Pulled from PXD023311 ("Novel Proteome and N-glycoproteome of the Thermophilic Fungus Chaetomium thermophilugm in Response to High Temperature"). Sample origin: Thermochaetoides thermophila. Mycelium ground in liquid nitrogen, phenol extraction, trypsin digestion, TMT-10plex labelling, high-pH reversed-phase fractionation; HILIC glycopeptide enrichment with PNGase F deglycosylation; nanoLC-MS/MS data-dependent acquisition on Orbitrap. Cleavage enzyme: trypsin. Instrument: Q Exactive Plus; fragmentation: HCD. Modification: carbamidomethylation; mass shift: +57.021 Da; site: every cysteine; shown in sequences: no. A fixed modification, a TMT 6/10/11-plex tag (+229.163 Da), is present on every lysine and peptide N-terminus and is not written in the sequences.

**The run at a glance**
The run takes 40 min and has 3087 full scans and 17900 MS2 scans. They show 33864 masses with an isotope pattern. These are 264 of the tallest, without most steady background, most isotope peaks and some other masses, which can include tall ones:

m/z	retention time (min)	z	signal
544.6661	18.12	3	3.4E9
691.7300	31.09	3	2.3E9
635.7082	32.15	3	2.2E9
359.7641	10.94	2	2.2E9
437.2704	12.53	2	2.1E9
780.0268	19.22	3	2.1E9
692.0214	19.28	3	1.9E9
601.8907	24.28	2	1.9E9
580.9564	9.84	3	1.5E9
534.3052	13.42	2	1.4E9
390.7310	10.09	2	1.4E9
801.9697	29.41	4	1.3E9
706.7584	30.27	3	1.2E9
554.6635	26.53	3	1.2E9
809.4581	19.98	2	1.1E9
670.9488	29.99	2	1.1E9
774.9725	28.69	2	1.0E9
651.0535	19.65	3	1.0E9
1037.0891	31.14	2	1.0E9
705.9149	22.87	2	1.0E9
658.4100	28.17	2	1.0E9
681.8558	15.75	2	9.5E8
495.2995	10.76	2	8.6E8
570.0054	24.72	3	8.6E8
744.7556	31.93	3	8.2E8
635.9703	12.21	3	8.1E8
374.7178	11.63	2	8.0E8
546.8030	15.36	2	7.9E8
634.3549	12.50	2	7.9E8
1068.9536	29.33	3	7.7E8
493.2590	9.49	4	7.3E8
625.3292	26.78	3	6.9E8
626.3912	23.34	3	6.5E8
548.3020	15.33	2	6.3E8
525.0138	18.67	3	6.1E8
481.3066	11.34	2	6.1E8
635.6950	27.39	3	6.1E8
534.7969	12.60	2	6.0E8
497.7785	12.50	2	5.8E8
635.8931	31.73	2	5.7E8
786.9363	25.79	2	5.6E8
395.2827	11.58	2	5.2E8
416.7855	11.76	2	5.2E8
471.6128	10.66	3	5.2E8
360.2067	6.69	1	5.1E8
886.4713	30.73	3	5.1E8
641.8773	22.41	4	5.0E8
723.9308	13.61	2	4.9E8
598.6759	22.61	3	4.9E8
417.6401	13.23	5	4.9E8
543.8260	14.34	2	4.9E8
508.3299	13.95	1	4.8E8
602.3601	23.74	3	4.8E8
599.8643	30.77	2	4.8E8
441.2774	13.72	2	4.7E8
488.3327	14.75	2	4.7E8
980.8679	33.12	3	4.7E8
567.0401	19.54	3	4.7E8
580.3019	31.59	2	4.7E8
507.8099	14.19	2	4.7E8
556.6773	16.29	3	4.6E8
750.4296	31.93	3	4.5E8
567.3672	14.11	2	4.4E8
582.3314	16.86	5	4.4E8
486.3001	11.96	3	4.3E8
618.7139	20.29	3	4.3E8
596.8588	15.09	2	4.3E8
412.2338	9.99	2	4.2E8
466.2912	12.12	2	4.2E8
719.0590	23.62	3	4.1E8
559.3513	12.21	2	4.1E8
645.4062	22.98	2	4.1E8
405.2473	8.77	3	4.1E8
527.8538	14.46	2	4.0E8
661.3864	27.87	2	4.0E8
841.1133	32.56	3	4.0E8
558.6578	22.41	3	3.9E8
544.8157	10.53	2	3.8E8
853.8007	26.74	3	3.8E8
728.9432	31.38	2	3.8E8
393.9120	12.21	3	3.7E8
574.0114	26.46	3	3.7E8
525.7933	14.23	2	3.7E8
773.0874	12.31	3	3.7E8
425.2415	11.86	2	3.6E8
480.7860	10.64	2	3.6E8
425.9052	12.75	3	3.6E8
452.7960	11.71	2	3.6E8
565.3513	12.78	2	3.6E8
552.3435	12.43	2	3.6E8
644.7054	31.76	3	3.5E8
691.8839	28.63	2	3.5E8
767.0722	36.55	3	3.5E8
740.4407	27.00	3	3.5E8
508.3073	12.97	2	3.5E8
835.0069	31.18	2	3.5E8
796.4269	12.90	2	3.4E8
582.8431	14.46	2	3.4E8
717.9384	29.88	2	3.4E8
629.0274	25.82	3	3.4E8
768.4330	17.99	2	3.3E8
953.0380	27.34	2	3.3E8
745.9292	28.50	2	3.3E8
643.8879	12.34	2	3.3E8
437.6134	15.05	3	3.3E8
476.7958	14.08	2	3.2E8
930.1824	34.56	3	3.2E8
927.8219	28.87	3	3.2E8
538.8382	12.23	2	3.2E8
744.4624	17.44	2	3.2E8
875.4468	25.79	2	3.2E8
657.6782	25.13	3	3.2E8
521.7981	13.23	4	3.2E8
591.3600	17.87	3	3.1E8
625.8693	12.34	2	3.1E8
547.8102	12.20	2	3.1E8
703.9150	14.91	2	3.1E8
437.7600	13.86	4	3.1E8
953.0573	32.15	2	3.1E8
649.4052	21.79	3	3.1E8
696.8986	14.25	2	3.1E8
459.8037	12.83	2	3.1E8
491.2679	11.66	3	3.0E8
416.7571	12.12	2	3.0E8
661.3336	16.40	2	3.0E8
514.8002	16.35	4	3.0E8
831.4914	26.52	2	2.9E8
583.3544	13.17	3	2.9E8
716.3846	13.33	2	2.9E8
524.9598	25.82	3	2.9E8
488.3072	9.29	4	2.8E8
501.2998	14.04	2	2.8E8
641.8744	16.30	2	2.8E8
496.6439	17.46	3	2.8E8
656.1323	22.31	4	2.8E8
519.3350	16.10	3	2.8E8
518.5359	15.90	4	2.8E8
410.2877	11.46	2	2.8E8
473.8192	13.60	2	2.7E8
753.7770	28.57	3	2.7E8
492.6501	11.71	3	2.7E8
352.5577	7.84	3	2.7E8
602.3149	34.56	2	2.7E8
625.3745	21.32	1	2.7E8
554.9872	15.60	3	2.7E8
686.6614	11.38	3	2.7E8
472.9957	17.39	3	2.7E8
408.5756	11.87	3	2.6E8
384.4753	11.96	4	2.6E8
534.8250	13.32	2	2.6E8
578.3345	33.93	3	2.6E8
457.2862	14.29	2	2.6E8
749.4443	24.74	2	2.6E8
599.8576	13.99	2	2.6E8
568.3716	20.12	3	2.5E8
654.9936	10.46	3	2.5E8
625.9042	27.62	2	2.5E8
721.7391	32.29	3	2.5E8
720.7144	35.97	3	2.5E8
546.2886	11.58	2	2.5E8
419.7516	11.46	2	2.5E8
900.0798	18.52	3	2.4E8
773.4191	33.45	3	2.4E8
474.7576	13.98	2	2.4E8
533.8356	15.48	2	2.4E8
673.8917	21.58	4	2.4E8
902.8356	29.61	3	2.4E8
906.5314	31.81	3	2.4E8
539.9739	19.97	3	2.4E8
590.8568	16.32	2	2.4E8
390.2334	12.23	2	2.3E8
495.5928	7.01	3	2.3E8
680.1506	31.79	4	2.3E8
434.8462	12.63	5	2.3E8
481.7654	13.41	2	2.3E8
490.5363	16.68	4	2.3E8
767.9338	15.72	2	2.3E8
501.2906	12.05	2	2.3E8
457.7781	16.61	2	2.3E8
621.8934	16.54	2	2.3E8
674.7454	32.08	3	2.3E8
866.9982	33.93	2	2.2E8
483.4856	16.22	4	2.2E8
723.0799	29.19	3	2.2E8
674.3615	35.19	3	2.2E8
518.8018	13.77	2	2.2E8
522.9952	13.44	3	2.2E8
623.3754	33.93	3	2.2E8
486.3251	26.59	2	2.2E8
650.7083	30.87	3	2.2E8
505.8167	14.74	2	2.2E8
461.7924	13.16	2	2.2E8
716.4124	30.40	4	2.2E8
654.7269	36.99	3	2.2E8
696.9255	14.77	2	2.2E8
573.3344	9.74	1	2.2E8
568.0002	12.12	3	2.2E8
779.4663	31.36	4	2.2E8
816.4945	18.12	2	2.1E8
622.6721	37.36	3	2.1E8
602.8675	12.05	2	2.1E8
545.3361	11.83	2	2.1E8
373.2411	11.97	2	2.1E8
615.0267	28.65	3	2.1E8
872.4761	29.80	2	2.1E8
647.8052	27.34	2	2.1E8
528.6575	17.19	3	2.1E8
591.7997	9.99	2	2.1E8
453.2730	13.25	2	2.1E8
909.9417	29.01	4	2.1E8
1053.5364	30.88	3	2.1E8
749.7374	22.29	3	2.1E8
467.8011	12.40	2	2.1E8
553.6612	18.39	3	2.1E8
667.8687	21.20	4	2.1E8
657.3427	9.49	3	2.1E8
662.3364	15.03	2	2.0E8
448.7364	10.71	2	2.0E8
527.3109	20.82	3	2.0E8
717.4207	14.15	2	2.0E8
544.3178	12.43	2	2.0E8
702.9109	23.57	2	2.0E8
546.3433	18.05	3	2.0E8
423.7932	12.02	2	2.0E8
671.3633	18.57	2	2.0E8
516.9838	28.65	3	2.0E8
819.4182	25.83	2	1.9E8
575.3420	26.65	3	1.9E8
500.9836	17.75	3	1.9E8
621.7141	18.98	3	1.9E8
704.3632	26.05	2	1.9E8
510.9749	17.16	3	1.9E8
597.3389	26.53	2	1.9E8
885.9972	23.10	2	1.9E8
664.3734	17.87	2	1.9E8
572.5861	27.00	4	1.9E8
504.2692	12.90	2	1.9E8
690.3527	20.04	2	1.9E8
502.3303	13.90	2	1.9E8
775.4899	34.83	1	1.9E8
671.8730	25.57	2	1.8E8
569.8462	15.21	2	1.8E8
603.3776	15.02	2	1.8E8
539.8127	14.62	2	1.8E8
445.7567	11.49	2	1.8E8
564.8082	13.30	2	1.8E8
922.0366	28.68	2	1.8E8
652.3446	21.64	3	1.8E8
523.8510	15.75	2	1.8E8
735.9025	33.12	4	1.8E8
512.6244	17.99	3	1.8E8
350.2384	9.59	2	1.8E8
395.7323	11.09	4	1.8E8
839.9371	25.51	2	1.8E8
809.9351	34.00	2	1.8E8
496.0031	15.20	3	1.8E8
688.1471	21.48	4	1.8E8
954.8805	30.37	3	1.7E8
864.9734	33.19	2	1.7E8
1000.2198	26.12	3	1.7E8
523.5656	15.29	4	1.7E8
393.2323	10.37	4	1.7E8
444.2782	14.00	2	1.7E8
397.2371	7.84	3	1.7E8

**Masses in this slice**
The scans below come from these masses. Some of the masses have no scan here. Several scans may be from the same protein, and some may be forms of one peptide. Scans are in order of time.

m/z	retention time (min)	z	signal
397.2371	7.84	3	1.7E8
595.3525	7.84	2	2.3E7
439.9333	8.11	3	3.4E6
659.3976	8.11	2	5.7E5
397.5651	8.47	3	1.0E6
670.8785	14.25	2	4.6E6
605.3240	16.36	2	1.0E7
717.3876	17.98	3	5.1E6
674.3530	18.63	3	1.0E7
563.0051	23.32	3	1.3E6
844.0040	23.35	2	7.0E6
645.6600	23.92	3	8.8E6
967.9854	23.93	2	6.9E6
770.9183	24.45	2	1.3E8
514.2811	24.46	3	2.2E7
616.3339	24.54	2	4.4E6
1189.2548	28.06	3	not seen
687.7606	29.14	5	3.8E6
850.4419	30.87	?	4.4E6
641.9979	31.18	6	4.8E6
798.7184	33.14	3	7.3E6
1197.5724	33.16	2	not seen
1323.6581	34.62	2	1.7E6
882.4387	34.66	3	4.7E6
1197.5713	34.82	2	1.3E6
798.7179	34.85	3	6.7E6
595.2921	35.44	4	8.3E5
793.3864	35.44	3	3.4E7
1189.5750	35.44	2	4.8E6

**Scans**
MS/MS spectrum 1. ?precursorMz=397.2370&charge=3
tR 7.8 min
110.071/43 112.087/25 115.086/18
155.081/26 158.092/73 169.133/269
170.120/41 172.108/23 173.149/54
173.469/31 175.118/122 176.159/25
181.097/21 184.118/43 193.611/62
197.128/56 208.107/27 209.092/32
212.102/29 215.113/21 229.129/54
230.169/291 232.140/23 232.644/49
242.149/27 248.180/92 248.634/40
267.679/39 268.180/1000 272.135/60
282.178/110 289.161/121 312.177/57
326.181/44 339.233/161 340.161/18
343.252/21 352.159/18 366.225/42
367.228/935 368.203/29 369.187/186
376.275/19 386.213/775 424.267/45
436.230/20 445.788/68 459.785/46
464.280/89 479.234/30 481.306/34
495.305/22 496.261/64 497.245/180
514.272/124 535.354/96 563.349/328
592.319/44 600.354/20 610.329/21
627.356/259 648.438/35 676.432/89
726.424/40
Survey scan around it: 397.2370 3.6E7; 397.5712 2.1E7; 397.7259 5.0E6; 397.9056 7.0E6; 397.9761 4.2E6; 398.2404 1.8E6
Proposed peptide: HPVIQPGGR, probability 99%
Protein: Actin-related protein 3 (CTHT_0004610, G0RXX3, Chaetomium thermophilum)
Annotated peaks: [(175.118, "y1 +R"), (232.140, "y2 +G"), (289.161, "y3 +G"), (386.213, "y4 +P"), (193.611, "y4++"), (514.272, "y5 +Q"), (627.356, "y6 +I"), (726.424, "y7 +V"), (367.228, "b1 +H"), (184.118, "b1++"), (464.280, "b2 +P"), (232.644, "b2++"), (563.349, "b3 +V"), (282.178, "b3++"), (676.432, "b4 +I"), (158.092, "y1-NH3"), (215.113, "y2-NH3"), (272.135, "y3-NH3"), (368.203, "y4-H2O"), (369.187, "y4-NH3"), (497.245, "y5-NH3"), (610.329, "y6-NH3"), (339.233, "a1"), (535.354, "a3"), (648.438, "a4"), (155.081, "int. PG"), (169.133, "int. PV-CO"), (197.128, "int. PV"), (212.102, "int. PGG"), (242.149, "int. IQ"), (340.161, "int. QPGG"), (110.071, "imm. H"), (112.087, "imm. R-NH3"), (230.169, "intact tag")]

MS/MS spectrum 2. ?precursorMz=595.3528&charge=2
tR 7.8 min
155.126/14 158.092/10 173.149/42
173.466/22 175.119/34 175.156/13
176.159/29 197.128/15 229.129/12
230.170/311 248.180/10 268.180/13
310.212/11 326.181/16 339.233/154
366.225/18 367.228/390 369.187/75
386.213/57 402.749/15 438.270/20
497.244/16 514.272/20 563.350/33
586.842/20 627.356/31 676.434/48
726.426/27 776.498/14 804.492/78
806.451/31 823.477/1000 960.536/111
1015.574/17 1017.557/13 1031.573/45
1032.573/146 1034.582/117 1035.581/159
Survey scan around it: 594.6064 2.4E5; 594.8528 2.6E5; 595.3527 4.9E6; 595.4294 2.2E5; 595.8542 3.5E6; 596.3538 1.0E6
Same neutral mass as scan 1, in a different charge state and at about the same time. The peaks in common include scan 1's b1, b3, b4, y1, y4, y5, y6 and y7.
Proposed peptide: HPVIQPGGR, probability 99%
Protein: Actin-related protein 3 (CTHT_0004610, G0RXX3, Chaetomium thermophilum)
Annotated peaks: [(175.119, "y1 +R"), (386.213, "y4 +PGG"), (514.272, "y5 +Q"), (627.356, "y6 +I"), (726.426, "y7 +V"), (823.477, "y8 +P"), (367.228, "b1 +H"), (563.350, "b3 +PV"), (676.434, "b4 +I"), (804.492, "b5 +Q"), (402.749, "b5++"), (158.092, "y1-NH3"), (369.187, "y4-NH3"), (497.244, "y5-NH3"), (806.451, "y8-NH3"), (339.233, "a1"), (776.498, "a5"), (586.842, "parent-NH3++"), (197.128, "int. PV"), (310.212, "int. PVI"), (438.270, "int. PVIQ"), (230.170, "intact tag")]

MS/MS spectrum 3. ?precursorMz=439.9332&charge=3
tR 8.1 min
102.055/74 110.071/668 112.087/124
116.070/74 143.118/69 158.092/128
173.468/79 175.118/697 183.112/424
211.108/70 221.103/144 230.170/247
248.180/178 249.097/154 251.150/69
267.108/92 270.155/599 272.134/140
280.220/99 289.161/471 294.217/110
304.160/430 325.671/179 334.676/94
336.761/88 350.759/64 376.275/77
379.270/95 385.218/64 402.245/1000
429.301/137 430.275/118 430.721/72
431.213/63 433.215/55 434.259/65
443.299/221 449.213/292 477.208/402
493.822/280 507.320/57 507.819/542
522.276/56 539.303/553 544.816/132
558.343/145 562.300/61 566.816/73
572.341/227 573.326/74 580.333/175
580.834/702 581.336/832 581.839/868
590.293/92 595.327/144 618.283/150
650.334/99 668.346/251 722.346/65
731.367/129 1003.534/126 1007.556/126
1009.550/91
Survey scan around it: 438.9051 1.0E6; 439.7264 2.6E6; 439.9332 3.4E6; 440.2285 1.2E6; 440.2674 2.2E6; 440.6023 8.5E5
Proposed peptide: KIGQEER, probability 90%
Protein: Mitochondrial exoribonuclease II-like protein (CTHT_0059740, G0SEU5, Chaetomium thermophilum)
Annotated peaks: [(175.118, "y1 +R"), (304.160, "y2 +E"), (618.283, "y5 +GQE"), (731.367, "y6 +I"), (294.217, "b1++ +K"), (350.759, "b2++ +I"), (379.270, "b3++ +G"), (443.299, "b4++ +Q"), (507.819, "b5++ +E"), (572.341, "b6++ +E"), (158.092, "y1-NH3"), (434.259, "parent-NH3+++"), (102.055, "imm. E"), (112.087, "imm. R-NH3"), (230.170, "intact tag")]

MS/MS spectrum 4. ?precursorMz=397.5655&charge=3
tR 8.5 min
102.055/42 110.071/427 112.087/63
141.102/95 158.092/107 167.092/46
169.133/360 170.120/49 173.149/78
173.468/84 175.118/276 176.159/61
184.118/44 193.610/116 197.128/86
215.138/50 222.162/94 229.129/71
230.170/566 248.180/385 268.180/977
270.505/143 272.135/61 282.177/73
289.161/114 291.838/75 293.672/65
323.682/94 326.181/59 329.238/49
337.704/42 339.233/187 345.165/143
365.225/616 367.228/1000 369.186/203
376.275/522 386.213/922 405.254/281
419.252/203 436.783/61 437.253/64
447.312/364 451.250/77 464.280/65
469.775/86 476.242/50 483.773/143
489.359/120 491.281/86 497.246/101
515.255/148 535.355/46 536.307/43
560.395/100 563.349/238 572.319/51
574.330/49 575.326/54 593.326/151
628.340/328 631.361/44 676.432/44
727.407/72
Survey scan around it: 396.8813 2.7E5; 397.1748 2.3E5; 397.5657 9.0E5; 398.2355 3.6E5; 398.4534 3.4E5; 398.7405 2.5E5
Compared with scan 2, the neutral mass is about 0.98 Da heavier. Shared peaks include that scan's b1, b3, b4, y1 and y4. Moved by the same mass: that scan's y5 to 515.255, y6 to 628.340, y7 to 727.407.
Proposed peptide: HPVIQ[Deamidated]PGGR, probability 99%
Protein: Actin-related protein 3 (CTHT_0004610, G0RXX3, Chaetomium thermophilum)
Annotated peaks: [(175.118, "y1 +R"), (289.161, "y3 +GG"), (386.213, "y4 +P"), (193.610, "y4++"), (515.255, "y5 +Q[Deamidated]"), (628.340, "y6 +I"), (727.407, "y7 +V"), (367.228, "b1 +H"), (184.118, "b1++"), (464.280, "b2 +P"), (563.349, "b3 +V"), (282.177, "b3++"), (676.432, "b4 +I"), (158.092, "y1-NH3"), (272.135, "y3-NH3"), (369.186, "y4-NH3"), (339.233, "a1"), (535.355, "a3"), (536.307, "int. PVIQ[Deamidated]P"), (593.326, "int. PVIQ[Deamidated]PG"), (110.071, "imm. H"), (112.087, "imm. R-NH3"), (230.170, "intact tag")]

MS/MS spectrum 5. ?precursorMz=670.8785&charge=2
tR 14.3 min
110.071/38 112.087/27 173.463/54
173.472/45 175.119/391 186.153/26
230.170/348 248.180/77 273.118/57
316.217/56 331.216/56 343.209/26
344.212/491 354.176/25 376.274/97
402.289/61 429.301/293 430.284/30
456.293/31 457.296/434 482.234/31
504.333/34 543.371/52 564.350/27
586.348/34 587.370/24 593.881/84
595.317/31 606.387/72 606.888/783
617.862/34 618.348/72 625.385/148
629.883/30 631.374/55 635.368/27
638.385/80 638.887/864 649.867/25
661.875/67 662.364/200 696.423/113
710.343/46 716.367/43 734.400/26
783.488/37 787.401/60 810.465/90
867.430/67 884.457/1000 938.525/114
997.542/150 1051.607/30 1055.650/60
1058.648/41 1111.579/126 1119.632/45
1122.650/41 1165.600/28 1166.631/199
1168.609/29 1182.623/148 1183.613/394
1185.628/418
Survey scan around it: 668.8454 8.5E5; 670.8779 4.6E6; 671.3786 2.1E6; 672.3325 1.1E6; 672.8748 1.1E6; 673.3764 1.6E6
Proposed peptide: NIPAANQIDR, probability 99%
Protein: Uncharacterized protein (CTHT_0067220, G0SGQ8, Chaetomium thermophilum)
Annotated peaks: [(175.119, "y1 +R"), (716.367, "y6"), (787.401, "y7 +A"), (884.457, "y8 +P"), (997.542, "y9 +I"), (344.212, "b1 +N"), (457.296, "b2 +I"), (625.385, "b4 +PA"), (696.423, "b5 +A"), (810.465, "b6 +N"), (938.525, "b7 +Q"), (1051.607, "b8 +I"), (1166.631, "b9 +D"), (273.118, "y2-NH3"), (867.430, "y8-NH3"), (316.217, "a1"), (429.301, "a2"), (661.875, "parent-H2O++"), (662.364, "parent-NH3++"), (354.176, "int. PAAN"), (482.234, "int. PAANQ"), (595.317, "int. PAANQI"), (112.087, "imm. R-NH3"), (230.170, "intact tag")]

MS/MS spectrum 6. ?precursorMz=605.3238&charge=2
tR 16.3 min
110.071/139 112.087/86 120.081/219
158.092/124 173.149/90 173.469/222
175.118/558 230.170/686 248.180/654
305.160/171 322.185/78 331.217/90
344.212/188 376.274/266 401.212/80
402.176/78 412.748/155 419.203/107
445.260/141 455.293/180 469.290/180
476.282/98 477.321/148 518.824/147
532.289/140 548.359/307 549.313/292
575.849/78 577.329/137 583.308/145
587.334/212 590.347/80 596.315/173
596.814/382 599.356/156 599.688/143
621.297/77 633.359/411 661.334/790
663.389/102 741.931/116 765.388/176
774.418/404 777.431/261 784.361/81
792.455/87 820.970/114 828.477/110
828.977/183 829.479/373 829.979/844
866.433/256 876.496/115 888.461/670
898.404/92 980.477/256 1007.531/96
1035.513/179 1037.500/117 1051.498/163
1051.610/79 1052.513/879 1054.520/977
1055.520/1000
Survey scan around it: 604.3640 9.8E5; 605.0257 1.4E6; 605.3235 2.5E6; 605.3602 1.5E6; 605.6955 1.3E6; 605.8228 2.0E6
Proposed peptide: NTSELNFR, probability 99%
Protein: Mitochondrial exoribonuclease II-like protein (CTHT_0059740, G0SEU5, Chaetomium thermophilum)
Annotated peaks: [(175.118, "y1 +R"), (322.185, "y2 +F"), (549.313, "y4 +LN"), (765.388, "y6 +SE"), (866.433, "y7 +T"), (344.212, "b1 +N"), (445.260, "b2 +T"), (532.289, "b3 +S"), (661.334, "b4 +E"), (774.418, "b5 +L"), (888.461, "b6 +N"), (158.092, "y1-NH3"), (305.160, "y2-NH3"), (419.203, "y3-NH3"), (596.315, "parent-H2O++"), (596.814, "parent-NH3++"), (112.087, "imm. R-NH3"), (120.081, "imm. F"), (230.170, "intact tag")]

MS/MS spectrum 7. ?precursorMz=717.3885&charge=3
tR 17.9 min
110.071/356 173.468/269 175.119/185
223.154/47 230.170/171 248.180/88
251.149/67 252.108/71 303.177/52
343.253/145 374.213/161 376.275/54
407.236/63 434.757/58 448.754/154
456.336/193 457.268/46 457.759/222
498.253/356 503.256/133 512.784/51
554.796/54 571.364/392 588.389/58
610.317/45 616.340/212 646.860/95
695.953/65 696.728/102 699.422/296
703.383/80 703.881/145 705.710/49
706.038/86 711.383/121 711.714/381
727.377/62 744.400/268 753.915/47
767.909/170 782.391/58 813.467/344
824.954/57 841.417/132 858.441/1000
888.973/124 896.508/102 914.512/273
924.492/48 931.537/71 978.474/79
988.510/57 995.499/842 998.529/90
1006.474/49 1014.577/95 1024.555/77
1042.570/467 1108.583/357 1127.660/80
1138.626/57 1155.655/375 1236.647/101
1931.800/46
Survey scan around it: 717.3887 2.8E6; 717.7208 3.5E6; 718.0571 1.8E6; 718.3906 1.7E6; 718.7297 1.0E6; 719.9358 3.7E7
Proposed peptide: LLDQNTQLHNQLEAQR, probability 99%
Protein: Kinesin-like protein (CTHT_0068430, G0SH24, Chaetomium thermophilum)
Annotated peaks: [(175.119, "y1 +R"), (303.177, "y2 +Q"), (374.213, "y3 +A"), (503.256, "y4 +E"), (616.340, "y5 +L"), (744.400, "y6 +Q"), (858.441, "y7 +N"), (995.499, "y8 +H"), (498.253, "y8++"), (1108.583, "y9 +L"), (554.796, "y9++"), (1236.647, "y10 +Q"), (343.253, "b1 +L"), (456.336, "b2 +L"), (571.364, "b3 +D"), (699.422, "b4 +Q"), (813.467, "b5 +N"), (914.512, "b6 +T"), (1042.570, "b7 +Q"), (1155.655, "b8 +L"), (646.860, "b9++ +H"), (703.881, "b10++ +N"), (767.909, "b11++ +Q"), (888.973, "b13++ +LE"), (924.492, "b14++ +A"), (727.377, "y6-NH3"), (841.417, "y7-NH3"), (978.474, "y8-NH3"), (610.317, "y10-NH3++"), (896.508, "b6-H2O"), (1024.555, "b7-H2O"), (1138.626, "b8-NH3"), (1014.577, "a7"), (1127.660, "a8"), (711.383, "parent-H2O+++"), (711.714, "parent-NH3+++"), (223.154, "int. LH-CO"), (251.149, "int. LH"), (252.108, "int. HN"), (110.071, "imm. H"), (230.170, "intact tag")]

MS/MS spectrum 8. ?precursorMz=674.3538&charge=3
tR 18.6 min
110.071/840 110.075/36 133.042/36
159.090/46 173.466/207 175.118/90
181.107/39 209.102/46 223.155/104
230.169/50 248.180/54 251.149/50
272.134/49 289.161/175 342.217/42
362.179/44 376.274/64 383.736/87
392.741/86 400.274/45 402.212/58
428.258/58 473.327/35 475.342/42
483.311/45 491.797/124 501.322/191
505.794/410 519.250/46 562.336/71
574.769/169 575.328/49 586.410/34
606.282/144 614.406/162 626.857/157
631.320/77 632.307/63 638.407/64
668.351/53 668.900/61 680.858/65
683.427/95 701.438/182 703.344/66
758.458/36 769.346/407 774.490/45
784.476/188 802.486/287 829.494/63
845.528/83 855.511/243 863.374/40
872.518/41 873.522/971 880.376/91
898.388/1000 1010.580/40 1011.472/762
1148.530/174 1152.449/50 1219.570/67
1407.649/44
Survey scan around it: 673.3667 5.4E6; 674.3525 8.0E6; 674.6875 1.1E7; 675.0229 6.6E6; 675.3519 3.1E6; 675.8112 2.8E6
Proposed peptide: GITISTAHIEYSTENR, probability 99%
Protein: Elongation factor Tu (CTHT_0065730, G0SGB5, Chaetomium thermophilum)
Annotated peaks: [(175.118, "y1 +R"), (289.161, "y2 +N"), (519.250, "y4 +TE"), (606.282, "y5 +S"), (769.346, "y6 +Y"), (898.388, "y7 +E"), (1011.472, "y8 +I"), (1148.530, "y9 +H"), (574.769, "y9++"), (1219.570, "y10 +A"), (1407.649, "y12 +ST"), (400.274, "b2 +GI"), (501.322, "b3 +T"), (614.406, "b4 +I"), (701.438, "b5 +S"), (802.486, "b6 +T"), (873.522, "b7 +A"), (1010.580, "b8 +H"), (505.794, "b8++"), (562.336, "b9++ +I"), (626.857, "b10++ +E"), (272.134, "y2-NH3"), (880.376, "y7-H2O"), (483.311, "b3-H2O"), (683.427, "b5-H2O"), (784.476, "b6-H2O"), (855.511, "b7-H2O"), (473.327, "a3"), (586.410, "a4"), (774.490, "a6"), (845.528, "a7"), (668.351, "parent-H2O+++"), (181.107, "int. AH-CO"), (209.102, "int. AH"), (223.155, "int. HI-CO"), (251.149, "int. HI"), (110.071, "imm. H"), (230.169, "intact tag")]
Likely co-fragmented peptide: SEGEACCEWVGDEGAGHYVK/4 at m/z 675.31, with y1 376.274, y2 475.342, b4 632.307, y3 638.407, b5 703.344, b6 863.374, b8 1152.449

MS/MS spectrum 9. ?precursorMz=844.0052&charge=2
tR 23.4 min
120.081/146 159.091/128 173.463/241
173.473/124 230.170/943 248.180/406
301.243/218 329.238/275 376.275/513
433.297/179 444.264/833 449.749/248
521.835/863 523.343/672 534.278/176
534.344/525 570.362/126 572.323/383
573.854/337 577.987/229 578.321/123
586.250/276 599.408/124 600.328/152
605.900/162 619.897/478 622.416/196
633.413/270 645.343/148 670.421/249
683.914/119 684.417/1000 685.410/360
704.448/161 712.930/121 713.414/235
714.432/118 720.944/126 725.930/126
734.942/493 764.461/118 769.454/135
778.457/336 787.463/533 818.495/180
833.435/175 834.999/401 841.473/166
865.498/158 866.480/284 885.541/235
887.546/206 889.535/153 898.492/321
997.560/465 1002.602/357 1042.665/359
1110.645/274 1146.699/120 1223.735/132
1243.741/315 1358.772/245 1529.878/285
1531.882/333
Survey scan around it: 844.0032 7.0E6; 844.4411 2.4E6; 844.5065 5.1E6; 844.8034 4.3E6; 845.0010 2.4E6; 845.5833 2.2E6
Proposed peptide: VDQIKPVETSL, probability 99%
Protein: Mitochondrial exoribonuclease II-like protein (CTHT_0059740, G0SEU5, Chaetomium thermophilum)
Annotated peaks: [(645.343, "y6"), (1002.602, "y7 +K"), (1243.741, "y9 +QI"), (1358.772, "y10 +D"), (329.238, "b1 +V"), (444.264, "b2 +D"), (572.323, "b3 +Q"), (685.410, "b4 +I"), (1042.665, "b5 +K"), (521.835, "b5++"), (570.362, "b6++ +P"), (619.897, "b7++ +V"), (684.417, "b8++ +E"), (734.942, "b9++ +T"), (778.457, "b10++ +S"), (725.930, "b9-H2O++"), (769.454, "b10-H2O++"), (301.243, "a1"), (834.999, "parent-H2O++"), (599.408, "int. QIK"), (714.432, "int. DQIK"), (230.170, "intact tag")]
Likely co-fragmented peptide: ANQGIQGVIINSGCANAVTGK/3 at m/z 844.13, with y1 376.275, y2 433.297, y3 534.344, b4 600.328, y4 633.413, y5 704.448, b5 713.414, y6 818.495, b6 841.473, y7 889.535, b7 898.492, b8 997.560, b9 1110.645, b10 1223.735

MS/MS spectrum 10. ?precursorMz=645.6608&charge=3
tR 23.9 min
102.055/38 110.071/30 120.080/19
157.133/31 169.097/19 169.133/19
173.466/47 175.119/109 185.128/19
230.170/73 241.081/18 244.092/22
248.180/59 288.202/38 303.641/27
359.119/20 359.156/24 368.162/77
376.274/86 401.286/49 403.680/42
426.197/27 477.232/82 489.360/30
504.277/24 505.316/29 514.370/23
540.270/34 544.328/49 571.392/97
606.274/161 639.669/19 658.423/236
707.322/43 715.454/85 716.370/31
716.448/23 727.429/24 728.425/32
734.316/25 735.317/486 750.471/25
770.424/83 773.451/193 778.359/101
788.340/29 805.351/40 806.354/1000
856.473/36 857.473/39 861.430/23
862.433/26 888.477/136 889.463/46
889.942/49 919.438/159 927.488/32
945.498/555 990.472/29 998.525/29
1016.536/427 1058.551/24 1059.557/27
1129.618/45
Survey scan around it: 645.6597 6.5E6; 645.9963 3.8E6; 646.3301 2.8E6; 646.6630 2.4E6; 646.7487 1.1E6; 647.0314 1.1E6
Proposed peptide: SCEEAIAGDN[Deamidated]SGLLLR, probability 99%
Protein: Elongation factor Tu (CTHT_0065730, G0SGB5, Chaetomium thermophilum)
Annotated peaks: [(175.119, "y1 +R"), (288.202, "y2 +L"), (401.286, "y3 +L"), (514.370, "y4 +L"), (571.392, "y5 +G"), (658.423, "y6 +S"), (773.451, "y7 +N[Deamidated]"), (888.477, "y8 +D"), (945.498, "y9 +G"), (1016.536, "y10 +A"), (1129.618, "y11 +I"), (477.232, "b2 +SC"), (606.274, "b3 +E"), (735.317, "b4 +E"), (806.354, "b5 +A"), (919.438, "b6 +I"), (990.472, "b7 +A"), (927.488, "y9-H2O"), (998.525, "y10-H2O"), (788.340, "b5-H2O"), (707.322, "a4"), (778.359, "a5"), (157.133, "int. AI-CO"), (185.128, "int. AI"), (244.092, "int. AGD"), (359.119, "int. AGDN[Deamidated]"), (102.055, "imm. E"), (230.170, "intact tag")]

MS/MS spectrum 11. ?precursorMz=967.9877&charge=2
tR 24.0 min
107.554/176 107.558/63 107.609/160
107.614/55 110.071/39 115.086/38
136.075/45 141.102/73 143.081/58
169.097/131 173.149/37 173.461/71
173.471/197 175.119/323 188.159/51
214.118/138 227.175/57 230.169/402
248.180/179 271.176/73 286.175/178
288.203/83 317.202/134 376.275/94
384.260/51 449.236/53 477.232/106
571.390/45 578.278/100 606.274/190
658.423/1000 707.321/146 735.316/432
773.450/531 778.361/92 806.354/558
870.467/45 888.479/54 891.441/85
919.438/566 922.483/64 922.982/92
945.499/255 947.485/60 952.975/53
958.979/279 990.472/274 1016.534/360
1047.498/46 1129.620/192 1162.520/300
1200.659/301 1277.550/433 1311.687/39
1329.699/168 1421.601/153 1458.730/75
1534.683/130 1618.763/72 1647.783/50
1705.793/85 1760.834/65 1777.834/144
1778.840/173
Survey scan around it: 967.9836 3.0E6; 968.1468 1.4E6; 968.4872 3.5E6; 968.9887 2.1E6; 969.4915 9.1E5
Same neutral mass as scan 10, at another charge and at about the same time. The peaks in common include scan 10's y2, y5, y6, y7, y8, y9, y10 and y11.
Proposed peptide: SCEEAIAGDN[Deamidated]SGLLLR, probability 99%
Protein: Elongation factor Tu (CTHT_0065730, G0SGB5, Chaetomium thermophilum)
Annotated peaks: [(175.119, "y1 +R"), (288.203, "y2 +L"), (571.390, "y5 +GLL"), (658.423, "y6 +S"), (773.450, "y7 +N[Deamidated]"), (888.479, "y8 +D"), (945.499, "y9 +G"), (1016.534, "y10 +A"), (1129.620, "y11 +I"), (1200.659, "y12 +A"), (1329.699, "y13 +E"), (1458.730, "y14 +E"), (1618.763, "y15 +C"), (317.202, "b1 +S"), (477.232, "b2 +C"), (606.274, "b3 +E"), (735.316, "b4 +E"), (806.354, "b5 +A"), (919.438, "b6 +I"), (990.472, "b7 +A"), (1047.498, "b8 +G"), (1162.520, "b9 +D"), (1277.550, "b10 +N[Deamidated]"), (1421.601, "b12 +SG"), (1534.683, "b13 +L"), (1647.783, "b14 +L"), (271.176, "y2-NH3"), (384.260, "y3-NH3"), (870.467, "y8-H2O"), (1311.687, "y13-H2O"), (449.236, "a2"), (578.278, "a3"), (707.321, "a4"), (778.361, "a5"), (891.441, "a6"), (958.979, "parent-H2O++"), (227.175, "int. LL"), (230.169, "intact tag")]

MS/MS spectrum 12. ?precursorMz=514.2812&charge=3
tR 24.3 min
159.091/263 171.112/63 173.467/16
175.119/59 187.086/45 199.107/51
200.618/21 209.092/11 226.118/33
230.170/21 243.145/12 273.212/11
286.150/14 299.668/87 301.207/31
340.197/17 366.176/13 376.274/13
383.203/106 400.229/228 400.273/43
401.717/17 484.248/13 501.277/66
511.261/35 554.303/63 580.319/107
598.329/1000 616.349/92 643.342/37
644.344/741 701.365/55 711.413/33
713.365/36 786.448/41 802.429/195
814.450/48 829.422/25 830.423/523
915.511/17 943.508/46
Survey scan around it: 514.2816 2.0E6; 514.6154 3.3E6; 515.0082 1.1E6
Proposed peptide: AVDEWIPTPQR, probability 99%
Protein: Elongation factor Tu (CTHT_0065730, G0SGB5, Chaetomium thermophilum)
Annotated peaks: [(175.119, "y1 +R"), (400.229, "y3 +PQ"), (200.618, "y3++"), (501.277, "y4 +T"), (598.329, "y5 +P"), (299.668, "y5++"), (711.413, "y6 +I"), (301.207, "b1 +A"), (400.273, "b2 +V"), (644.344, "b4 +DE"), (830.423, "b5 +W"), (943.508, "b6 +I"), (286.150, "y2-NH3"), (383.203, "y3-NH3"), (484.248, "y4-NH3"), (580.319, "y5-H2O"), (273.212, "a1"), (616.349, "a4"), (802.429, "a5"), (915.511, "a6"), (171.112, "int. PT-CO"), (199.107, "int. PT"), (226.118, "int. PQ"), (159.091, "imm. W"), (230.170, "intact tag")]

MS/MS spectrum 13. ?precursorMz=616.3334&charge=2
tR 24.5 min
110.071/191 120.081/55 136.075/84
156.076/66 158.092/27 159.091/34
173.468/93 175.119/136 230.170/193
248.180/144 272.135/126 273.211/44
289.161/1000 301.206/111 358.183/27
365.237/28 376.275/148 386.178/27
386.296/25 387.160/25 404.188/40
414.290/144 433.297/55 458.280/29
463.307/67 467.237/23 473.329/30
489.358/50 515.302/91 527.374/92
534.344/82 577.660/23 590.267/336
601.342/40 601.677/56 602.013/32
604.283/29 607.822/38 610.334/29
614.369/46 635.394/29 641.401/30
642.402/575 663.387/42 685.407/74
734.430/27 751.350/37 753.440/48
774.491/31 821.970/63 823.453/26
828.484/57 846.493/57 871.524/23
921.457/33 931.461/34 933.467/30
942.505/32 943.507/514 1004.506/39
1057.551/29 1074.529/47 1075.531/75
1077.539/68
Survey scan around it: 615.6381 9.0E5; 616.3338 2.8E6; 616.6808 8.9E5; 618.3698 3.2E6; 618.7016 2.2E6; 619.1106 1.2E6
Proposed peptide: ALIDWN[Deamidated]NR, probability 99%
Protein: NAD(+) diphosphatase (CTHT_0023570, G0S500, Chaetomium thermophilum)
Annotated peaks: [(175.119, "y1 +R"), (289.161, "y2 +N"), (404.188, "y3 +N[Deamidated]"), (590.267, "y4 +W"), (931.461, "y7 +LID"), (301.206, "b1 +A"), (414.290, "b2 +L"), (527.374, "b3 +I"), (642.402, "b4 +D"), (828.484, "b5 +W"), (943.507, "b6 +N[Deamidated]"), (1057.551, "b7 +N"), (158.092, "y1-NH3"), (272.135, "y2-NH3"), (386.178, "y3-H2O"), (387.160, "y3-NH3"), (273.211, "a1"), (386.296, "a2"), (607.822, "parent-NH3++"), (159.091, "imm. W"), (230.170, "intact tag")]

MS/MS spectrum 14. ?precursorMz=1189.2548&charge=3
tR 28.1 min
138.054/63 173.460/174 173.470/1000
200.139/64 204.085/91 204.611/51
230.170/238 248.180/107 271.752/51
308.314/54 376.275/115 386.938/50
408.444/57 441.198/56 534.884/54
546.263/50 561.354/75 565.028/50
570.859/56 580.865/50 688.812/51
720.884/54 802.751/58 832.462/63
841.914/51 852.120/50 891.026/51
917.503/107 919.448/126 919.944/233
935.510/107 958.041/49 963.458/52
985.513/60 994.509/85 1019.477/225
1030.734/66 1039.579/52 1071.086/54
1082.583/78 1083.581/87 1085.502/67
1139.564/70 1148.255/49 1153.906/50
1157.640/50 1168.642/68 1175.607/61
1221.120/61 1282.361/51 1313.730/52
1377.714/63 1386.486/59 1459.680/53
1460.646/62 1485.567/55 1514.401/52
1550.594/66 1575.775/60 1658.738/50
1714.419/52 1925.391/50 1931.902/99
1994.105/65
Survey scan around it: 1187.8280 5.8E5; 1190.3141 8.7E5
Proposed peptide: unknown

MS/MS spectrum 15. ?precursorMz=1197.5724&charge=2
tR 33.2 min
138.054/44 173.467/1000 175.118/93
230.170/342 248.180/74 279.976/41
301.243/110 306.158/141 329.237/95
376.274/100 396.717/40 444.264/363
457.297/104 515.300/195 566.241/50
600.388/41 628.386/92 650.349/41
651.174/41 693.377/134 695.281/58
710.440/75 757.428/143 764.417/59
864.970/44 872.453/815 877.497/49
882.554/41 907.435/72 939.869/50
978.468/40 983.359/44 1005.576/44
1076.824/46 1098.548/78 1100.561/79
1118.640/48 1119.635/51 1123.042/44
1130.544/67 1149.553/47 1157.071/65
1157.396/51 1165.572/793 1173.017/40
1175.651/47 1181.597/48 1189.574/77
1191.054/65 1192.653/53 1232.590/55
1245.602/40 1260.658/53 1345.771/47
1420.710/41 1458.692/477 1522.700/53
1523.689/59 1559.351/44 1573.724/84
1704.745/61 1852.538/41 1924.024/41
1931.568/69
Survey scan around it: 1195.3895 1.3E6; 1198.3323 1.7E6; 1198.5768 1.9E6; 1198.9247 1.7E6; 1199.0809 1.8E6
Proposed peptide: VDALEDPEM[Oxidation]LELVEMEMR, probability 99%
Protein: Elongation factor Tu (CTHT_0065730, G0SGB5, Chaetomium thermophilum)
Annotated peaks: [(175.118, "y1 +R"), (306.158, "y2 +M"), (566.241, "y4 +ME"), (695.281, "y5 +E"), (907.435, "y7 +LV"), (1149.553, "y9 +LE"), (1522.700, "y12 +PEM[Oxidation]"), (329.237, "b1 +V"), (444.264, "b2 +D"), (515.300, "b3 +A"), (628.386, "b4 +L"), (757.428, "b5 +E"), (872.453, "b6 +D"), (1098.548, "b8 +PE"), (1232.590, "y10-CH4SO"), (1458.692, "y12-CH4SO"), (1573.724, "y13-CH4SO"), (301.243, "a1"), (600.388, "a4"), (1165.572, "parent-CH4SO++"), (230.170, "intact tag")]

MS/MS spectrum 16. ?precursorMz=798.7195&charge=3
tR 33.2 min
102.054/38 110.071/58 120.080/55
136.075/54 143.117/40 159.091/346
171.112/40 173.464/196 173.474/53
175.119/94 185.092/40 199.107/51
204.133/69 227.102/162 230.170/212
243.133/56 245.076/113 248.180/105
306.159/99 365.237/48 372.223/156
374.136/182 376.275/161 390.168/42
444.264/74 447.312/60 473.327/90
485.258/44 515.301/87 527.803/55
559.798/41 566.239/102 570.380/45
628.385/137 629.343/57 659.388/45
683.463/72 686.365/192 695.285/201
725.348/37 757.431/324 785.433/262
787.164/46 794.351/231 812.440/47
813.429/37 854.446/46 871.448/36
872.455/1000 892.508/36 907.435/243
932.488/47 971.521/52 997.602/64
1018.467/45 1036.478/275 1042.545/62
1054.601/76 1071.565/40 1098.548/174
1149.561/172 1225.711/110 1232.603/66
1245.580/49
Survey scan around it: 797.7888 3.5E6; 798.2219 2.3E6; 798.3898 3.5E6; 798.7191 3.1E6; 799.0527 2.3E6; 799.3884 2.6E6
The same neutral mass as scan 15, in a different charge state and at about the same time. Shared peaks include that scan's b6, b8, y1, y2, y4, y5, y7 and y9.
Proposed peptide: VDALEDPEM[Oxidation]LELVEMEMR, probability 99%
Protein: Elongation factor Tu (CTHT_0065730, G0SGB5, Chaetomium thermophilum)
Annotated peaks: [(175.119, "y1 +R"), (306.159, "y2 +M"), (566.239, "y4 +ME"), (695.285, "y5 +E"), (794.351, "y6 +V"), (907.435, "y7 +L"), (1036.478, "y8 +E"), (1149.561, "y9 +L"), (444.264, "b2 +VD"), (515.301, "b3 +A"), (628.385, "b4 +L"), (757.431, "b5 +E"), (872.455, "b6 +D"), (1098.548, "b8 +PE"), (1245.580, "b9 +M[Oxidation]"), (1018.467, "y8-H2O"), (1232.603, "y10-CH4SO"), (854.446, "b6-H2O"), (199.107, "int. PE-CO"), (227.102, "int. PE"), (243.133, "int. LE"), (245.076, "int. ED"), (374.136, "int. PEM[Oxidation]"), (390.168, "int. EM[Oxidation]L"), (102.054, "imm. E"), (230.170, "intact tag")]

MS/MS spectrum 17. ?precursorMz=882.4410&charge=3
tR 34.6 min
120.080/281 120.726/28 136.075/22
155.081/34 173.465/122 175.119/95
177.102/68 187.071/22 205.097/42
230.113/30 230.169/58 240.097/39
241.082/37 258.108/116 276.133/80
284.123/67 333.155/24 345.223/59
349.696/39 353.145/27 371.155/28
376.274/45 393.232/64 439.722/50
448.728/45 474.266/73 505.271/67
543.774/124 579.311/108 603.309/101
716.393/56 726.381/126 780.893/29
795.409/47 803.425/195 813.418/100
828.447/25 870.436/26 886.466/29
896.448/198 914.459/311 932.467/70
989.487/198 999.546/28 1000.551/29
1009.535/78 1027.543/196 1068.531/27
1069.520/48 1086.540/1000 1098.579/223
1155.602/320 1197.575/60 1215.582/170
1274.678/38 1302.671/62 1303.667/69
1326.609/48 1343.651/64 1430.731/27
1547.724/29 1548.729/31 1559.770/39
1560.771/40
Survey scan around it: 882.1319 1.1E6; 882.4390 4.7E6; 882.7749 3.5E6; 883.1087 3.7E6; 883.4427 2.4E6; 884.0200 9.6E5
Proposed peptide: YWFSTLAGFQEPGESIEEAVR, probability 99%
Protein: NAD(+) diphosphatase (CTHT_0023570, G0S500, Chaetomium thermophilum)
Annotated peaks: [(175.119, "y1 +R"), (345.223, "y3 +AV"), (474.266, "y4 +E"), (603.309, "y5 +E"), (716.393, "y6 +I"), (803.425, "y7 +S"), (932.467, "y8 +E"), (989.487, "y9 +G"), (1086.540, "y10 +P"), (543.774, "y10++"), (1215.582, "y11 +E"), (1343.651, "y12 +Q"), (1547.724, "y14 +GF"), (393.232, "b1 +Y"), (579.311, "b2 +W"), (726.381, "b3 +F"), (813.418, "b4 +S"), (914.459, "b5 +T"), (1027.543, "b6 +L"), (1098.579, "b7 +A"), (1155.602, "b8 +G"), (1302.671, "b9 +F"), (1430.731, "b10 +Q"), (1559.770, "b11 +E"), (349.696, "y6-H2O++"), (1068.531, "y10-H2O"), (1069.520, "y10-NH3"), (1197.575, "y11-H2O"), (1326.609, "y12-NH3"), (795.409, "b4-H2O"), (896.448, "b5-H2O"), (1009.535, "b6-H2O"), (886.466, "a5"), (999.546, "a6"), (1274.678, "a9"), (155.081, "int. PG"), (177.102, "int. GF-CO"), (187.071, "int. GE"), (205.097, "int. GF"), (230.113, "int. QE-CO"), (240.097, "int. QE-H2O"), (258.108, "int. QE"), (276.133, "int. FQ"), (284.123, "int. EPG"), (333.155, "int. GFQ"), (371.155, "int. PGES"), (120.080, "imm. F"), (136.075, "imm. Y"), (230.169, "intact tag"), (1000.551, "a6 isotope"), (1303.667, "b9 isotope"), (1548.729, "y14 isotope"), (1560.771, "b11 isotope")]

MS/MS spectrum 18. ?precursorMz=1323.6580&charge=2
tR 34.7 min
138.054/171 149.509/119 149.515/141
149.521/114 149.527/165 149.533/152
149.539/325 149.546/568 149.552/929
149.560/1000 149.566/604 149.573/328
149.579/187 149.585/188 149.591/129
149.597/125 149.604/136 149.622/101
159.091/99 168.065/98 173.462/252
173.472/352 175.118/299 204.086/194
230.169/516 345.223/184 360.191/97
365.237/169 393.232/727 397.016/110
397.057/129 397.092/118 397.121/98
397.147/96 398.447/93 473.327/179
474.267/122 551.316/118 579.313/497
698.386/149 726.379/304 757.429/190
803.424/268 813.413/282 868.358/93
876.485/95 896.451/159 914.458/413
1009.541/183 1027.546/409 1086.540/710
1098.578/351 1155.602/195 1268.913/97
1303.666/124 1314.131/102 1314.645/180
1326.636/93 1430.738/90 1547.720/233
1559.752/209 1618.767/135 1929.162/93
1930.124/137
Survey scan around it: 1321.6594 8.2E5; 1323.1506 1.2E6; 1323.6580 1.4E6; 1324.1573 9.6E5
Proposed peptide: YWFSTLAGFQEPGESIEEAVR with an M+1 precursor, probability 99%
Protein: NAD(+) diphosphatase (CTHT_0023570, G0S500, Chaetomium thermophilum)
Annotated peaks: [(175.118, "y1 +R"), (345.223, "y3 +AV"), (474.267, "y4 +E"), (803.424, "y7 +SIE"), (1086.540, "y10 +PGE"), (1547.720, "y14"), (1618.767, "y15 +A"), (393.232, "b1 +Y"), (579.313, "b2 +W"), (726.379, "b3 +F"), (813.413, "b4 +S"), (914.458, "b5 +T"), (1027.546, "b6 +L"), (1098.578, "b7 +A"), (1155.602, "b8 +G"), (1430.738, "b10 +FQ"), (896.451, "b5-H2O"), (1009.541, "b6-H2O"), (365.237, "a1"), (551.316, "a2"), (698.386, "a3"), (1314.645, "parent-NH3++"), (159.091, "imm. W"), (230.169, "intact tag")]

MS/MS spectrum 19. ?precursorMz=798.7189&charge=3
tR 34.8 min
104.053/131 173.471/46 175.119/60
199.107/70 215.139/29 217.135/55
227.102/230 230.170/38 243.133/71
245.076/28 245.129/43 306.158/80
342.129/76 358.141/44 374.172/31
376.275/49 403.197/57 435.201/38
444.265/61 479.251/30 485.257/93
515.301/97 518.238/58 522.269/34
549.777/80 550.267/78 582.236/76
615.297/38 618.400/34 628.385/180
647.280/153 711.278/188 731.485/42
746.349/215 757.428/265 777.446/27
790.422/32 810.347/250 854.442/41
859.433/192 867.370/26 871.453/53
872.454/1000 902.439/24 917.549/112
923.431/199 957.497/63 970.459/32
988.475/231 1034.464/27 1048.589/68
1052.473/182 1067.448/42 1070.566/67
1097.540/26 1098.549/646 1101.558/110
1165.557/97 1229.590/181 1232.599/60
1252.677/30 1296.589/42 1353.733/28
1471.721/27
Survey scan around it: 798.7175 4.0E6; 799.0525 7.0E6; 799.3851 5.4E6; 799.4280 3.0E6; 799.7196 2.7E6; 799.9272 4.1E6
Same precursor as scan 16, but 2 min later. A modification may sit on another residue here, which would move the fragments between the two sites. Recurring here: that scan's b2, b3, b4, b5, b6, b8, y1 and y2.
Proposed peptide: VDALEDPEMLELVEM[Oxidation]EMR, probability 98%
Protein: Elongation factor Tu (CTHT_0065730, G0SGB5, Chaetomium thermophilum)
Annotated peaks: [(175.119, "y1 +R"), (306.158, "y2 +M"), (435.201, "y3 +E"), (582.236, "y4 +M[Oxidation]"), (711.278, "y5 +E"), (810.347, "y6 +V"), (923.431, "y7 +L"), (1052.473, "y8 +E"), (1165.557, "y9 +L"), (1296.589, "y10 +M"), (444.265, "b2 +VD"), (515.301, "b3 +A"), (628.385, "b4 +L"), (757.428, "b5 +E"), (872.454, "b6 +D"), (1098.549, "b8 +PE"), (1229.590, "b9 +M"), (1471.721, "b11 +LE"), (518.238, "y4-CH4SO"), (647.280, "y5-CH4SO"), (746.349, "y6-CH4SO"), (859.433, "y7-CH4SO"), (988.475, "y8-CH4SO"), (1034.464, "y8-H2O"), (1101.558, "y9-CH4SO"), (1232.599, "y10-CH4SO"), (854.442, "b6-H2O"), (199.107, "int. PE-CO"), (215.139, "int. LE-CO"), (217.135, "int. ML-CO"), (227.102, "int. PE"), (243.133, "int. LE"), (245.076, "int. ED"), (245.129, "int. ML"), (342.129, "int. EDP"), (358.141, "int. PEM"), (374.172, "int. EML"), (104.053, "imm. M"), (230.170, "intact tag")]

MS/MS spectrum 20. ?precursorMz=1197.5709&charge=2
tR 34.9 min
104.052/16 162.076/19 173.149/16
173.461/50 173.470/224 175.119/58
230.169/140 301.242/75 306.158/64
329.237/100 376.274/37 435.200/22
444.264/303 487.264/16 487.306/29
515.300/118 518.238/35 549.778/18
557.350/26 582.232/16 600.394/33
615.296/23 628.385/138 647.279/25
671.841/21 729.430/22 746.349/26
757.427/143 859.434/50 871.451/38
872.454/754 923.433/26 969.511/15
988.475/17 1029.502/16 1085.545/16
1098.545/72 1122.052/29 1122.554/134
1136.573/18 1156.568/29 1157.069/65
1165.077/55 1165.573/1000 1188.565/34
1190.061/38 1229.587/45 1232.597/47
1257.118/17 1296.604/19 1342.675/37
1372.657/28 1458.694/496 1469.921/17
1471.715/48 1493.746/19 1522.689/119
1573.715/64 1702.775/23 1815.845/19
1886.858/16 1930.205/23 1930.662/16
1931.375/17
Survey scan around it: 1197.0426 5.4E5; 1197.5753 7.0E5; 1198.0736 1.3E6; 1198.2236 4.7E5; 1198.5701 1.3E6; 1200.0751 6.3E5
The same precursor as scan 15, but 2 min later. A modification may sit on another residue here, which would move the fragments between the two sites. Recurring here: that scan's b3, b4, b5, b6, b8, y1, y2 and y12.
Proposed peptide: VDALEDPEMLELVEM[Oxidation]EMR, probability 99%
Protein: Elongation factor Tu (CTHT_0065730, G0SGB5, Chaetomium thermophilum)
Annotated peaks: [(175.119, "y1 +R"), (306.158, "y2 +M"), (435.200, "y3 +E"), (582.232, "y4 +M[Oxidation]"), (923.433, "y7 +LVE"), (1296.604, "y10 +MLE"), (1522.689, "y12 +PE"), (329.237, "b1 +V"), (444.264, "b2 +D"), (515.300, "b3 +A"), (628.385, "b4 +L"), (757.427, "b5 +E"), (872.454, "b6 +D"), (969.511, "b7 +P"), (1098.545, "b8 +E"), (1229.587, "b9 +M"), (1342.675, "b10 +L"), (1471.715, "b11 +E"), (518.238, "y4-CH4SO"), (647.279, "y5-CH4SO"), (746.349, "y6-CH4SO"), (859.434, "y7-CH4SO"), (988.475, "y8-CH4SO"), (1232.597, "y10-CH4SO"), (1458.694, "y12-CH4SO"), (1573.715, "y13-CH4SO"), (1815.845, "y15-CH4SO"), (301.242, "a1"), (487.306, "a3"), (600.394, "a4"), (729.430, "a5"), (1165.573, "parent-CH4SO++"), (1188.565, "parent-H2O++"), (104.052, "imm. M"), (230.169, "intact tag")]

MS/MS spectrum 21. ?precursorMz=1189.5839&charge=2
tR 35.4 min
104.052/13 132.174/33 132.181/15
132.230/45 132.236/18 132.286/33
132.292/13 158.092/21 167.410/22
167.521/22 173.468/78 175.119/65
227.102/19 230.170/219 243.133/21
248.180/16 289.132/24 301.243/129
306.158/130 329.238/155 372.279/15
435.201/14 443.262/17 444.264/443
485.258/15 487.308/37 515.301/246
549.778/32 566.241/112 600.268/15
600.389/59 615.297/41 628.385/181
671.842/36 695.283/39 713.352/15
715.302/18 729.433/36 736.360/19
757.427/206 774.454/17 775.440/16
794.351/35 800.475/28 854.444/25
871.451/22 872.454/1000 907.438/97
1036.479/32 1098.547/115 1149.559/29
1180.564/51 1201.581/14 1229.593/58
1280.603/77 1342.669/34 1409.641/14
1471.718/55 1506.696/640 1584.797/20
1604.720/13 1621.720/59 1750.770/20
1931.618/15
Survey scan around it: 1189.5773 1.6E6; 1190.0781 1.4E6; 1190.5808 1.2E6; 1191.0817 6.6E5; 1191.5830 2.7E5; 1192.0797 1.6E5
Against scan 20, the neutral mass is about 15.97 Da lighter. The peaks in common include that scan's b6, b8, b9, b10, b11, y1, y2 and y3. Shifted by that mass: that scan's y7 to 907.438, y10 to 1280.603, y12 to 1506.696.
Proposed peptide: VDALEDPEMLELVEMEMR, probability 90%
Protein: Elongation factor Tu (CTHT_0065730, G0SGB5, Chaetomium thermophilum)
Annotated peaks: [(175.119, "y1 +R"), (306.158, "y2 +M"), (435.201, "y3 +E"), (566.241, "y4 +M"), (695.283, "y5 +E"), (794.351, "y6 +V"), (907.438, "y7 +L"), (1036.479, "y8 +E"), (1149.559, "y9 +L"), (1280.603, "y10 +M"), (1409.641, "y11 +E"), (1506.696, "y12 +P"), (1621.720, "y13 +D"), (1750.770, "y14 +E"), (329.238, "b1 +V"), (444.264, "b2 +D"), (515.301, "b3 +A"), (628.385, "b4 +L"), (757.427, "b5 +E"), (872.454, "b6 +D"), (1098.547, "b8 +PE"), (1229.593, "b9 +M"), (1342.669, "b10 +L"), (1471.718, "b11 +E"), (1584.797, "b12 +L"), (158.092, "y1-NH3"), (289.132, "y2-NH3"), (854.444, "b6-H2O"), (301.243, "a1"), (487.308, "a3"), (600.389, "a4"), (729.433, "a5"), (1180.564, "parent-H2O++"), (227.102, "int. PE"), (243.133, "int. LE"), (600.268, "int. PEMLE"), (713.352, "int. PEMLEL"), (104.052, "imm. M"), (230.170, "intact tag")]

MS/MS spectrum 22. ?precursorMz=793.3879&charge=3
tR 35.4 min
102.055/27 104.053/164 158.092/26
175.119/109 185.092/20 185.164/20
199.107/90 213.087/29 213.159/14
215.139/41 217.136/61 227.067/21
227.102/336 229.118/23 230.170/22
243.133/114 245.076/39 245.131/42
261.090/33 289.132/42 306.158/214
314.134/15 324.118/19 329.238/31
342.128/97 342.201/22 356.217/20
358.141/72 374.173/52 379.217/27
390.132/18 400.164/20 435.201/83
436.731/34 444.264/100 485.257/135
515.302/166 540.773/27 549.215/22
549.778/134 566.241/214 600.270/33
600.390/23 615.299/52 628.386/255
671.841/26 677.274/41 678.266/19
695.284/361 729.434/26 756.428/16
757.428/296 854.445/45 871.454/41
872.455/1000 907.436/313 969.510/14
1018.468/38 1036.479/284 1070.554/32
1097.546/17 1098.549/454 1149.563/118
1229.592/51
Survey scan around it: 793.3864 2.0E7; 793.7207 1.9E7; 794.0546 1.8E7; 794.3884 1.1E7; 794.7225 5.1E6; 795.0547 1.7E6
Same neutral mass as scan 21, in a different charge state and at about the same time. Recurring here: that scan's y1, y2, y3, y4, y5, y7, y8 and y9.
Proposed peptide: VDALEDPEMLELVEMEMR, probability 99%
Protein: Elongation factor Tu (CTHT_0065730, G0SGB5, Chaetomium thermophilum)
Annotated peaks: [(175.119, "y1 +R"), (306.158, "y2 +M"), (435.201, "y3 +E"), (566.241, "y4 +M"), (695.284, "y5 +E"), (907.436, "y7 +LV"), (1036.479, "y8 +E"), (1149.563, "y9 +L"), (329.238, "b1 +V"), (444.264, "b2 +D"), (515.302, "b3 +A"), (628.386, "b4 +L"), (757.428, "b5 +E"), (872.455, "b6 +D"), (969.510, "b7 +P"), (1098.549, "b8 +E"), (1229.592, "b9 +M"), (158.092, "y1-NH3"), (289.132, "y2-NH3"), (549.215, "y4-NH3"), (677.274, "y5-H2O"), (1018.468, "y8-H2O"), (854.445, "b6-H2O"), (600.390, "a4"), (729.434, "a5"), (1070.554, "a8"), (185.092, "int. DP-CO"), (185.164, "int. LV-CO"), (199.107, "int. PE-CO"), (213.087, "int. DP"), (213.159, "int. LV"), (215.139, "int. LE-CO"), (217.136, "int. ML-CO"), (227.067, "int. ED-H2O"), (227.102, "int. PE"), (229.118, "int. VE"), (243.133, "int. LE"), (245.076, "int. ED"), (245.131, "int. ML"), (261.090, "int. EM"), (324.118, "int. EDP-H2O"), (342.128, "int. EDP"), (342.201, "int. ELV"), (356.217, "int. LEL"), (358.141, "int. PEM"), (374.173, "int. EML"), (390.132, "int. EME"), (600.270, "int. PEMLE"), (102.055, "imm. E"), (104.053, "imm. M"), (230.170, "intact tag")]

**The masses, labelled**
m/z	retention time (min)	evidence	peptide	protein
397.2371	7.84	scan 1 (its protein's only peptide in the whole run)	HPVIQPGGR	Actin-related protein 3 (G0RXX3) (rests on one peptide)
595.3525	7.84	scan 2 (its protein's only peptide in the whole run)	HPVIQPGGR	Actin-related protein 3 (G0RXX3) (rests on one peptide)
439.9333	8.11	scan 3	KIGQEER	Mitochondrial exoribonuclease II-like protein (G0SEU5)
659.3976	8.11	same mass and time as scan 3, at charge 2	KIGQEER	Mitochondrial exoribonuclease II-like protein (G0SEU5)
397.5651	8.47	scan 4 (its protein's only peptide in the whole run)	HPVIQ[Deamidated]PGGR	Actin-related protein 3 (G0RXX3) (rests on one peptide)
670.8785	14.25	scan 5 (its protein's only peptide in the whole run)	NIPAANQIDR	Uncharacterized protein (G0SGQ8) (rests on one peptide)
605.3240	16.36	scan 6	NTSELNFR	Mitochondrial exoribonuclease II-like protein (G0SEU5)
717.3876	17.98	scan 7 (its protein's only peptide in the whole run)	LLDQNTQLHNQLEAQR	Kinesin-like protein (G0SH24) (rests on one peptide)
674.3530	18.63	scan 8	GITISTAHIEYSTENR	Elongation factor Tu (G0SGB5)
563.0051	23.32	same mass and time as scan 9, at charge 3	VDQIKPVETSL	Mitochondrial exoribonuclease II-like protein (G0SEU5)
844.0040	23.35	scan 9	VDQIKPVETSL	Mitochondrial exoribonuclease II-like protein (G0SEU5)
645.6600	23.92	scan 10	SCEEAIAGDN[Deamidated]SGLLLR	Elongation factor Tu (G0SGB5)
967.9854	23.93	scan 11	SCEEAIAGDN[Deamidated]SGLLLR	Elongation factor Tu (G0SGB5)
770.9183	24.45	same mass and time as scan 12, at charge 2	AVDEWIPTPQR	Elongation factor Tu (G0SGB5)
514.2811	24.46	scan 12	AVDEWIPTPQR	Elongation factor Tu (G0SGB5)
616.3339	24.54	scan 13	ALIDWN[Deamidated]NR	NAD(+) diphosphatase (G0S500)
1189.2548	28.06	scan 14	no label	-
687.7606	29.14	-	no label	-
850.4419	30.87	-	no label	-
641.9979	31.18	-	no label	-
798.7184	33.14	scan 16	VDALEDPEM[Oxidation]LELVEMEMR	Elongation factor Tu (G0SGB5)
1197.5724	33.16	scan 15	VDALEDPEM[Oxidation]LELVEMEMR	Elongation factor Tu (G0SGB5)
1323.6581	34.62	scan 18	YWFSTLAGFQEPGESIEEAVR with an M+1 precursor	NAD(+) diphosphatase (G0S500)
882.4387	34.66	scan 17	YWFSTLAGFQEPGESIEEAVR	NAD(+) diphosphatase (G0S500)
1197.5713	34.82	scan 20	VDALEDPEMLELVEM[Oxidation]EMR	Elongation factor Tu (G0SGB5)
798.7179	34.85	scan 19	VDALEDPEMLELVEM[Oxidation]EMR	Elongation factor Tu (G0SGB5)
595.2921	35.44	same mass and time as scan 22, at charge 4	VDALEDPEMLELVEMEMR	Elongation factor Tu (G0SGB5)
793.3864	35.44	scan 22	VDALEDPEMLELVEMEMR	Elongation factor Tu (G0SGB5)
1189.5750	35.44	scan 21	VDALEDPEMLELVEMEMR	Elongation factor Tu (G0SGB5)

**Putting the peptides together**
- Scans 3, 6 and 9: 3 peptides of Mitochondrial exoribonuclease II-like protein (CTHT_0059740, G0SEU5, Chaetomium thermophilum). These scans cover residues 165-172, 1103-1109 and 1116-1126 of its 1126 residues.
- Scans 8, 10, 11, 12, 15, 16, 19, 20, 21 and 22: 4 peptides of Elongation factor Tu (CTHT_0065730, G0SGB5, Chaetomium thermophilum). These scans cover residues 102-117, 180-197, 239-249 and 310-325 of its 444 residues.
- Scans 13, 17 and 18: 2 peptides of NAD(+) diphosphatase (CTHT_0023570, G0S500, Chaetomium thermophilum). These scans cover residues 196-203 and 282-302 of its 414 residues.